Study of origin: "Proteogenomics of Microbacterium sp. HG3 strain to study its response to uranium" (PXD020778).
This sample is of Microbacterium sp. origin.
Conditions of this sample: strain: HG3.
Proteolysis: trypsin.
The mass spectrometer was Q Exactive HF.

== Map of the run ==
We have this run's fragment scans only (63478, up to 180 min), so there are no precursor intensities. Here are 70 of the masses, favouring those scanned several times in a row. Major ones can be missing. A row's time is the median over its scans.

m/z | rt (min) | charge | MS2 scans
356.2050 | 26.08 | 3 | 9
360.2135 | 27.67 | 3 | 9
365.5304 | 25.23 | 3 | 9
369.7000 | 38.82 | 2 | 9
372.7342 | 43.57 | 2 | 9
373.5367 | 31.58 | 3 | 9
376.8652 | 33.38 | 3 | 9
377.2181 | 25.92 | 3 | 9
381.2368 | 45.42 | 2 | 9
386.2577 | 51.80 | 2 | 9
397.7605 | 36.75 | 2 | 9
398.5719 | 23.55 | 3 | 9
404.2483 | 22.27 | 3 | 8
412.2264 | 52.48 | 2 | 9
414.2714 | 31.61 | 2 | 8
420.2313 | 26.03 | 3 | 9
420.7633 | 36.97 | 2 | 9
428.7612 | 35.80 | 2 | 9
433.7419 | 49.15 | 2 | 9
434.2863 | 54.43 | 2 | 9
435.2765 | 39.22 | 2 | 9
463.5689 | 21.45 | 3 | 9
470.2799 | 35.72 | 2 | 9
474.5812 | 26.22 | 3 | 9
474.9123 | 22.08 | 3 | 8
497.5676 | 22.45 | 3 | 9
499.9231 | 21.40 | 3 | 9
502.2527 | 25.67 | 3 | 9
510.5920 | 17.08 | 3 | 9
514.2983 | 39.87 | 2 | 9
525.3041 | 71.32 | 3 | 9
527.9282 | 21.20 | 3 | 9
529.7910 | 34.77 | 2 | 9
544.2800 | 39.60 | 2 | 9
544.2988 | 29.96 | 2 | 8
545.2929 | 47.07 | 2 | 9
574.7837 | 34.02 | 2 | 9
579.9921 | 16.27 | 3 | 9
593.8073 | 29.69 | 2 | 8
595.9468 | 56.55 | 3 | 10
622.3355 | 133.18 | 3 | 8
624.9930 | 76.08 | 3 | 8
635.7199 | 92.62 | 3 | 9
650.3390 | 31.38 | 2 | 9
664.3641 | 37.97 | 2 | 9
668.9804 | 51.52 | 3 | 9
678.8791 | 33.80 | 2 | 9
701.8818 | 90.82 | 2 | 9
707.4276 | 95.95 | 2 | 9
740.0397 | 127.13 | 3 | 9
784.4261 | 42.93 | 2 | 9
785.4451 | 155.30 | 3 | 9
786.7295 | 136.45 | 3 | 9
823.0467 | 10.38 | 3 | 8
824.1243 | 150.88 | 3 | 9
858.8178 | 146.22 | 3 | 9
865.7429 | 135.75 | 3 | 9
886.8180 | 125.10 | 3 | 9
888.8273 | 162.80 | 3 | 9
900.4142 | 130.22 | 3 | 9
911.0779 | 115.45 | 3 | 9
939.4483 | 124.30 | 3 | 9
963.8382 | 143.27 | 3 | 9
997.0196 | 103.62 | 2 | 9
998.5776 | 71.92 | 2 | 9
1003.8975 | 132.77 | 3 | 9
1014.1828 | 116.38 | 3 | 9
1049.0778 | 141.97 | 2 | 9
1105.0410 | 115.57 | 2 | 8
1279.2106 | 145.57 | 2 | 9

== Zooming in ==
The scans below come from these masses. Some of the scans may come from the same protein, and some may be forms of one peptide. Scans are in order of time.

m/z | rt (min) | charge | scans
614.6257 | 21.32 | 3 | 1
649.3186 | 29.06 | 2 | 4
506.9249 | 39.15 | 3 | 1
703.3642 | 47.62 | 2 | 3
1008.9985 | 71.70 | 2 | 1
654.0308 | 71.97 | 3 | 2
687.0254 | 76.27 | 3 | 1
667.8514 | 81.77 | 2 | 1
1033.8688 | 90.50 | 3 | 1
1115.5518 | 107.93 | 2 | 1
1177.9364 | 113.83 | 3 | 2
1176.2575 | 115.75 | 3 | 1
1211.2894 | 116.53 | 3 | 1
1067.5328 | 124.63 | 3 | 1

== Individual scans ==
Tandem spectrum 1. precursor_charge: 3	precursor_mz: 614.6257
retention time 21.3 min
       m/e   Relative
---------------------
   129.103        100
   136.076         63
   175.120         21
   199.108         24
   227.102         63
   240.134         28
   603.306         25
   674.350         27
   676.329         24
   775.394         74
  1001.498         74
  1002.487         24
Peak assignments: [(175.120, "y1"), (603.306, "y5"), (674.350, "y6"), (775.394, "y7"), (1001.498, "y9"), (240.134, "b2-18"), (676.329, "b6-18"), (199.108, "int(PE-28)"), (227.102, "int(PE)"), (136.076, "imm. Y")]
Leading candidate: EKATYTM[+15.9949]PETAEEVAR - highly likely, 90%

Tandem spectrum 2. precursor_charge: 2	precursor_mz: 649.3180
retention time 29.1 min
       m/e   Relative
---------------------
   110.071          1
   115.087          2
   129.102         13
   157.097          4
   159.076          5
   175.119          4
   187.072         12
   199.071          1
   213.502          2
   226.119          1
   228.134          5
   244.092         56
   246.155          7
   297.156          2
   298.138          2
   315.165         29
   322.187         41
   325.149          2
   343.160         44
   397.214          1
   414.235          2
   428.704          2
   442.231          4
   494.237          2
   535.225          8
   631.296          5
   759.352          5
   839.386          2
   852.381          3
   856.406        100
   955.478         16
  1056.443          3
Peak assignments: [(175.119, "y1"), (322.187, "y2"), (494.237, "y4"), (631.296, "y5"), (759.352, "y7"), (856.406, "y8"), (428.704, "y8^2+"), (955.478, "y9"), (187.072, "b2"), (244.092, "b3"), (343.160, "b4"), (442.231, "b5"), (839.386, "y8-17"), (325.149, "b4-18"), (159.076, "a2"), (315.165, "a4"), (414.235, "a5"), (129.102, "int(GV-28)"), (157.097, "int(GV)"), (226.119, "int(PGA)"), (228.134, "int(AGV)"), (535.225, "int(PGAHGD)"), (110.071, "imm. H")]
Leading candidate: DAGVVPGAHGDFR - almost certain, 99%

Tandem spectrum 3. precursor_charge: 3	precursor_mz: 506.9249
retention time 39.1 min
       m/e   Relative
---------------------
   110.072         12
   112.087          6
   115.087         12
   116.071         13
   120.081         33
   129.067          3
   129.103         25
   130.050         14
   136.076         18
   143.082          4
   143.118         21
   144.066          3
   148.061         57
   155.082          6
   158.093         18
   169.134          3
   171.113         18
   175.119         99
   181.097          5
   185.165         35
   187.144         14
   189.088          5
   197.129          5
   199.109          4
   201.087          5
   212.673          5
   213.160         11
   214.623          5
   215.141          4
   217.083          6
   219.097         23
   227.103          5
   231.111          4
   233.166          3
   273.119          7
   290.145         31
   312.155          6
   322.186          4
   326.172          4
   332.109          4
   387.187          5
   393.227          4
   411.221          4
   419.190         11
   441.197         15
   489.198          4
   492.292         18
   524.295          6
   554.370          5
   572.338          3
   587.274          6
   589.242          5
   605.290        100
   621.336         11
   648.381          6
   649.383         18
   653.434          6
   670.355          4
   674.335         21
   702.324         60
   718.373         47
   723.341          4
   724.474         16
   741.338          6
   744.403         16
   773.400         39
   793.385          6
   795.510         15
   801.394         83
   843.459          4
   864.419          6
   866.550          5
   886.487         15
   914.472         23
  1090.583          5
Peak assignments: [(175.119, "y1"), (290.145, "y2"), (419.190, "y3"), (605.290, "y5"), (718.373, "y6"), (589.242, "b5"), (702.324, "b6"), (801.394, "b7"), (914.472, "b8"), (158.093, "y1-17"), (273.119, "y2-17"), (489.198, "y4-17"), (587.274, "y5-18"), (621.336, "y11-17^2+"), (674.335, "a6"), (773.400, "a7"), (886.487, "a8"), (143.118, "int(GL-28)"), (171.113, "int(GL)"), (185.165, "int(LV-28)"), (189.088, "int(SE-28)"), (213.160, "int(LV)"), (217.083, "int(SE)"), (332.109, "int(SED)"), (112.087, "imm. R-17")]
Leading candidate: MERDGLVIVSEDR - almost certain, 99%
Probable co-eluting peptide: KVVNIVAAAE (2+), giving y1 148.061, y2 219.097, b5 554.370, b6 653.434, b7 724.474, b8 795.510, b9 866.550

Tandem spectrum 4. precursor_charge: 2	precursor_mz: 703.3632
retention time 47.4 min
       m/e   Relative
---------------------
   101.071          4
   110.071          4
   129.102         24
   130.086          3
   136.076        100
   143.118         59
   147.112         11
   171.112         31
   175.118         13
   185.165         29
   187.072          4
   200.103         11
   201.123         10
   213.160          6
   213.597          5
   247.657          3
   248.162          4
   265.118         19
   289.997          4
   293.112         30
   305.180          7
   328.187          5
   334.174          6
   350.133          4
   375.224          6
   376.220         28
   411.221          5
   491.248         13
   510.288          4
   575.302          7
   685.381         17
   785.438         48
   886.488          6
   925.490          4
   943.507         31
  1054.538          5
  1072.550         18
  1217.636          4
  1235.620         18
Peak assignments: [(147.112, "y1"), (375.224, "y3"), (575.302, "y5"), (785.438, "y7"), (886.488, "y8"), (943.507, "y9"), (1072.550, "y10"), (1235.620, "y11"), (171.112, "b2"), (334.174, "b3"), (129.102, "y1-18"), (130.086, "y1-17"), (925.490, "y9-18"), (1054.538, "y10-18"), (143.118, "a2"), (187.072, "int(EG)"), (265.118, "int(YE-28)"), (293.112, "int(YE)"), (350.133, "int(YEG)"), (411.221, "int(PIAE)"), (510.288, "int(PIAEV)"), (136.076, "imm. Y")]
Leading candidate: AVYEGTPIAEVEK - almost certain, 99%

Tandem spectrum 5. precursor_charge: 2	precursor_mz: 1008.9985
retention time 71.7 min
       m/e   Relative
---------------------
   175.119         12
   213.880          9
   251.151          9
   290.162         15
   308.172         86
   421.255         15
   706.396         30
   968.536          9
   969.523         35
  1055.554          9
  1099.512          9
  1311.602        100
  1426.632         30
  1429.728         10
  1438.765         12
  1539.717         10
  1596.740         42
Peak assignments: [(175.119, "y1"), (1099.512, "y10"), (1311.602, "y12"), (1426.632, "y13"), (1539.717, "y14"), (1596.740, "y15"), (308.172, "b3"), (421.255, "b4"), (706.396, "b7"), (290.162, "b3-18"), (251.151, "int(LH)")]
Leading candidate: GLHLGIDPDNTGAAAFYER - highly likely, 90%

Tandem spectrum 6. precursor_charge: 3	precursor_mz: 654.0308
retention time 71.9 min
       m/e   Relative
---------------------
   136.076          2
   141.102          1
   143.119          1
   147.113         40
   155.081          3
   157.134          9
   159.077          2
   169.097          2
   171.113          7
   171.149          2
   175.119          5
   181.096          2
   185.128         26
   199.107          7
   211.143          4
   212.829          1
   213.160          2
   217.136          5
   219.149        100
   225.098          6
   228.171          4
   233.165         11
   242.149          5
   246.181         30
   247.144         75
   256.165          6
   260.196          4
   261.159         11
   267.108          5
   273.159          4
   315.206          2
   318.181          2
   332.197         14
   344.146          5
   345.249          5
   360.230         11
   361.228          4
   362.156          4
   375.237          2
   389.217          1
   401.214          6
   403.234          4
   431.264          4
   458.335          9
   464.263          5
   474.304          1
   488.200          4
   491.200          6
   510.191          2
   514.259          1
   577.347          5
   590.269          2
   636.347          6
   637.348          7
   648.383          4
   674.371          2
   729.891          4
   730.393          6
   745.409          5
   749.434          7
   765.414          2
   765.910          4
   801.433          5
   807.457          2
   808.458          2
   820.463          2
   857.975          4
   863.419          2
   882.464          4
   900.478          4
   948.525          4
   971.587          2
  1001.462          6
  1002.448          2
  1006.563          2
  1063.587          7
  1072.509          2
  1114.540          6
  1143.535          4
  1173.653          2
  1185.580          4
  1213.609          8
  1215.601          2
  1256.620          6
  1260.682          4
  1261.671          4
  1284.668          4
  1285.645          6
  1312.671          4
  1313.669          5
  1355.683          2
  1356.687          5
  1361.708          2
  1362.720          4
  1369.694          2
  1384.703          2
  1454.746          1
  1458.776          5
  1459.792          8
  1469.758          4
Peak assignments: [(147.113, "y1"), (246.181, "y2"), (345.249, "y3"), (458.335, "y4"), (971.587, "y8"), (1173.653, "y10"), (1260.682, "y11"), (1361.708, "y12"), (1458.776, "y13"), (729.891, "y13^2+"), (765.414, "y14^2+"), (247.144, "b2"), (360.230, "b3"), (431.264, "b4"), (228.171, "y2-18"), (1256.620, "b12-18"), (1369.694, "b13-18"), (219.149, "a2"), (141.102, "int(AP-28)"), (157.134, "int(LA-28)"), (169.097, "int(AP)"), (171.113, "int(PT-28)"), (181.096, "int(PT-18)"), (185.128, "int(LA)"), (199.107, "int(PT)"), (213.160, "int(LV)"), (233.165, "int(FL-28)"), (256.165, "int(LAA)"), (261.159, "int(FL)"), (332.197, "int(FLA)"), (403.234, "int(FLAA)"), (488.200, "int(PTSSD)"), (514.259, "int(DERL)"), (730.393, "y13^2+ M+1"), (1362.720, "y12 M+1")]
Leading candidate: VFLAAPTSSDERLDLVVK - almost certain, 99%

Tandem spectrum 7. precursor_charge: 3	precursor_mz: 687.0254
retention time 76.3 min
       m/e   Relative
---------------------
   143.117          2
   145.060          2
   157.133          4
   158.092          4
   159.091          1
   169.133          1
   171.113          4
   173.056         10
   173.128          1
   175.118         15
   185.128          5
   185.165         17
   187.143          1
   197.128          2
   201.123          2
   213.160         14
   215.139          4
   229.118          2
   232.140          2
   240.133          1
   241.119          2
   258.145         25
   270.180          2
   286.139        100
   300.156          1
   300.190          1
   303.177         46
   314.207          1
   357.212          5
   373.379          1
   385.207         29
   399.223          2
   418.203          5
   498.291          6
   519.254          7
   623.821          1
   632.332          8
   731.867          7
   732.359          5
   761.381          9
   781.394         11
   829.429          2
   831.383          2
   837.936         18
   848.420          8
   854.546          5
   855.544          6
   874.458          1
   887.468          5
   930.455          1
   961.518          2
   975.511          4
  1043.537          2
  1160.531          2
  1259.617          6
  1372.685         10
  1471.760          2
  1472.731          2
Peak assignments: [(175.118, "y1"), (232.140, "y2"), (303.177, "y3"), (418.203, "y4"), (519.254, "y5"), (632.332, "y6"), (761.381, "y7"), (874.458, "y8"), (975.511, "y9"), (623.821, "y11^2+"), (781.394, "y14^2+"), (837.936, "y15^2+"), (887.468, "y16^2+"), (173.056, "b2"), (286.139, "b3"), (385.207, "b4"), (498.291, "b5"), (158.092, "y1-17"), (829.429, "y15-17^2+"), (145.060, "a2"), (258.145, "a3"), (357.212, "a4"), (143.117, "int(GL-28)"), (171.113, "int(GL)"), (185.165, "int(LV-28)"), (187.143, "int(TL-28)"), (197.128, "int(TL-18)"), (213.160, "int(LV)"), (215.139, "int(TL)"), (270.180, "int(GLV)"), (300.190, "int(IVS)")]
Leading candidate: DGLVIVSEDRTLELTDAGR - almost certain, 99%

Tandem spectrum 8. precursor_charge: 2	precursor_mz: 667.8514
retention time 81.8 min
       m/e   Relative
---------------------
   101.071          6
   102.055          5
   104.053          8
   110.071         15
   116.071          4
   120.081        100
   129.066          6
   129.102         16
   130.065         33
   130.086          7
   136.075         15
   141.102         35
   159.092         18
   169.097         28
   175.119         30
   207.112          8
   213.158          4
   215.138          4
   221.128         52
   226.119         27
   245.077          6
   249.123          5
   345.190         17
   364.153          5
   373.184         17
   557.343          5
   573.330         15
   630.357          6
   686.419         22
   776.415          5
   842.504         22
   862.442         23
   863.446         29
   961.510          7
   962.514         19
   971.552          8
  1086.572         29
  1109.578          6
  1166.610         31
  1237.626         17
Peak assignments: [(175.119, "y1"), (573.330, "y5"), (686.419, "y6"), (842.504, "y8"), (971.552, "y9"), (1086.572, "y10"), (249.123, "b2"), (364.153, "b3"), (221.128, "a2"), (213.158, "int(VI)"), (245.077, "int(DE)"), (102.055, "imm. E"), (120.081, "imm. F")]
Leading candidate: TFDEGVIGLVQ[+0.9840]R - highly likely, 95%

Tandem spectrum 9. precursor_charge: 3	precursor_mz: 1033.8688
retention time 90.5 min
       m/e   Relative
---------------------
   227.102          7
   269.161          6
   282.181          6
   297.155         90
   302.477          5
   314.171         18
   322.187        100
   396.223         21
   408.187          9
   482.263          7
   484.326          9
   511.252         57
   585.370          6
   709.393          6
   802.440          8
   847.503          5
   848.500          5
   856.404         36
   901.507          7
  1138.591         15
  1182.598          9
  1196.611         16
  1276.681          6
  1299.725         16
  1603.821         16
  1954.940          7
Peak assignments: [(322.187, "y2"), (856.404, "y8"), (1182.598, "y12"), (1138.591, "y21^2+"), (314.171, "b3"), (482.263, "b5"), (709.393, "b7"), (1276.681, "b12"), (297.155, "int(PAQ)"), (396.223, "int(PAQV)"), (511.252, "int(PAQVD)")]
Leading candidate: LAEPAQVDPELLEQLRDAGVVPGAHGDFR - highly likely, 90%

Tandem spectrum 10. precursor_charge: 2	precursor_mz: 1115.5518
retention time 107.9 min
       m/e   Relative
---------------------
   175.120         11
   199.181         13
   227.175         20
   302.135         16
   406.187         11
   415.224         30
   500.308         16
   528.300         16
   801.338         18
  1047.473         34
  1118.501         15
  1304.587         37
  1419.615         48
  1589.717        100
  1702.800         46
Peak assignments: [(175.120, "y1"), (406.187, "y3"), (801.338, "y6"), (1047.473, "y8"), (1118.501, "y9"), (1304.587, "y10"), (1419.615, "y11"), (1589.717, "y13"), (1702.800, "y14"), (227.175, "b2"), (528.300, "b5"), (199.181, "a2"), (500.308, "a5"), (302.135, "int(SDV)")]
Leading candidate: LLSDVIGLDWAFVHEEAC[+57.0215]R - almost certain, 99%

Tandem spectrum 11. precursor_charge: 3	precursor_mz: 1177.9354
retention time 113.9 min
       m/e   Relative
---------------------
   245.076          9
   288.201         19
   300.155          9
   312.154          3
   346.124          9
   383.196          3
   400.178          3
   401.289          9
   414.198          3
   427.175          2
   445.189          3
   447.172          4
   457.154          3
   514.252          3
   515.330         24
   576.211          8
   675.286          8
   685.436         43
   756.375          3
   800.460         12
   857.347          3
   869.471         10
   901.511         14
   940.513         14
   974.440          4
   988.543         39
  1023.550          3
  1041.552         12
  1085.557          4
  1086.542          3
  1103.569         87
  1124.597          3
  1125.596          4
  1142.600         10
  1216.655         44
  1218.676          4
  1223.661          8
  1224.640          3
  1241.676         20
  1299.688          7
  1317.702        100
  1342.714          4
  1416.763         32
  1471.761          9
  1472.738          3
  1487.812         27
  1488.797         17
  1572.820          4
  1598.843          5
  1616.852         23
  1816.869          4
Peak assignments: [(288.201, "y2"), (401.289, "y3"), (515.330, "y4"), (685.436, "y6"), (800.460, "y7"), (901.511, "y8"), (988.543, "y9"), (1103.569, "y10"), (1216.655, "y11"), (1317.702, "y12"), (1416.763, "y13"), (1487.812, "y14"), (1616.852, "y15"), (400.178, "b4"), (756.375, "b7"), (869.471, "b8"), (940.513, "b9"), (1041.552, "b10"), (1142.600, "b11"), (1241.676, "b12"), (1342.714, "b13"), (1471.761, "b14"), (1572.820, "b15"), (1816.869, "b17"), (1085.557, "y10-18"), (1086.542, "y10-17"), (1299.688, "y12-18"), (1598.843, "y15-18"), (1023.550, "b10-18"), (1124.597, "b11-18"), (1125.596, "b11-17"), (1223.661, "b12-18"), (1224.640, "b12-17"), (245.076, "int(DE)"), (300.155, "int(GEL)"), (346.124, "int(ETD)"), (414.198, "int(NGEL)"), (447.172, "int(TETD)")]
Leading candidate: VNGELKDLATTVTETDEVEAVTIDSTDGLNILR - almost certain, 99%

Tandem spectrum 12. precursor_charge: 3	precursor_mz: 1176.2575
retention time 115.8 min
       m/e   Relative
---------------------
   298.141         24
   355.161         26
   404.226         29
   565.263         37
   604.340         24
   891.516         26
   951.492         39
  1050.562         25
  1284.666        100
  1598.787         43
Peak assignments: [(404.226, "y4"), (604.340, "y6"), (951.492, "y9"), (1050.562, "y10"), (1284.666, "y12"), (1598.787, "y16"), (565.263, "b6-17"), (298.141, "int(PAE)"), (355.161, "int(GPAE)")]
Leading candidate: IGPAENPVLLDPGDYLTYAGDAPHVFEATVAGTR - about even, 60%

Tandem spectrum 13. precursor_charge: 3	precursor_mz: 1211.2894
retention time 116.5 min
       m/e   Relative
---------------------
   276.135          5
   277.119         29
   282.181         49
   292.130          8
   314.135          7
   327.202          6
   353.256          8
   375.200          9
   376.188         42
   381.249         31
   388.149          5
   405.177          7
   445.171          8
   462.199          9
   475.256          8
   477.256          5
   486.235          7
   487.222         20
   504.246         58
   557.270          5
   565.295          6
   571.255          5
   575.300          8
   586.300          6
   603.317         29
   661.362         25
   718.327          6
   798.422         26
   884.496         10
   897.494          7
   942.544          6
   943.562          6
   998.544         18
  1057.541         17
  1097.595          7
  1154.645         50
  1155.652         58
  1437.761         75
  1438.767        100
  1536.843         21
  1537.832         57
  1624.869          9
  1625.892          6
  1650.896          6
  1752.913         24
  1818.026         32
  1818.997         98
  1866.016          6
Peak assignments: [(661.362, "y7"), (798.422, "y8"), (897.494, "y9"), (998.544, "y10"), (1097.595, "y11"), (1537.832, "y15"), (1624.869, "y16"), (1752.913, "y18"), (1866.016, "y19")]
Leading candidate: ALSTGYPDTWAFAVDGLIGASPETLVTVHGGTVTAR as its M+1 isotope - highly likely, 90%

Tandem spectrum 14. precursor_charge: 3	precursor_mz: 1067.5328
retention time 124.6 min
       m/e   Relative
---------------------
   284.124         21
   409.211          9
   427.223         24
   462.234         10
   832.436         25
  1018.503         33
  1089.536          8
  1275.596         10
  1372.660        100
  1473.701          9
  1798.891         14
Peak assignments: [(462.234, "y4"), (832.436, "y7"), (1089.536, "y10"), (1275.596, "y12"), (1372.660, "y13"), (1473.701, "y14"), (1798.891, "y17"), (1018.503, "b11"), (284.124, "int(PDA)"), (427.223, "int(ITPD)")]
Leading candidate: YADDLLAAGGAGLITPDITPDAAGEWIAASER - highly likely, 90%

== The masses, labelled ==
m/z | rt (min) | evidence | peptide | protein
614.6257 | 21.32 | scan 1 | EKATYTM[+15.9949]PETAEEVAR | -
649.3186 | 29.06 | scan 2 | DAGVVPGAHGDFR | DtxR family transcriptional regulator (A0A4Y4B1N6)
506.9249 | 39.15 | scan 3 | MERDGLVIVSEDR | DtxR family transcriptional regulator (A0A4Y4B1N6)
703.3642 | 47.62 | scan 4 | AVYEGTPIAEVEK | -
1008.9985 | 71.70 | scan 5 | GLHLGIDPDNTGAAAFYER | -
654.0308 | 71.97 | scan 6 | VFLAAPTSSDERLDLVVK | trpA
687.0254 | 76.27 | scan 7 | DGLVIVSEDRTLELTDAGR | DtxR family transcriptional regulator (A0A4Y4B1N6)
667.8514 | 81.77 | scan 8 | TFDEGVIGLVQ[+0.9840]R | DtxR family transcriptional regulator (A0A4Y4B1N6)
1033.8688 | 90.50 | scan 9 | LAEPAQVDPELLEQLRDAGVVPGAHGDFR | DtxR family transcriptional regulator (A0A4Y4B1N6)
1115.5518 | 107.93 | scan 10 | LLSDVIGLDWAFVHEEAC[+57.0215]R | DtxR family transcriptional regulator (A0A4Y4B1N6)
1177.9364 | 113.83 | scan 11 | VNGELKDLATTVTETDEVEAVTIDSTDGLNILR | -
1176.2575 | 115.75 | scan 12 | IGPAENPVLLDPGDYLTYAGDAPHVFEATVAGTR (uncertain) | -
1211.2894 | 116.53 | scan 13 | ALSTGYPDTWAFAVDGLIGASPETLVTVHGGTVTAR as its M+1 isotope | -
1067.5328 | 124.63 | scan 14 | YADDLLAAGGAGLITPDITPDAAGEWIAASER | trpA

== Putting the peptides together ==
- Scans 2, 3, 7, 8, 9 and 10: 6 peptides of DtxR family transcriptional regulator (F6W70_04060, A0A4Y4B1N6, Microbacterium maritypicum). These scans cover residues 48-69, 85-103, 145-156 and 171-199 of its 233 residues.
- Scans 6 and 14: 2 peptides of Tryptophan synthase alpha chain (trpA, A0AAJ5VEB7, Microbacterium maritypicum). These scans cover residues 113-144 and 150-167 of its 267 residues.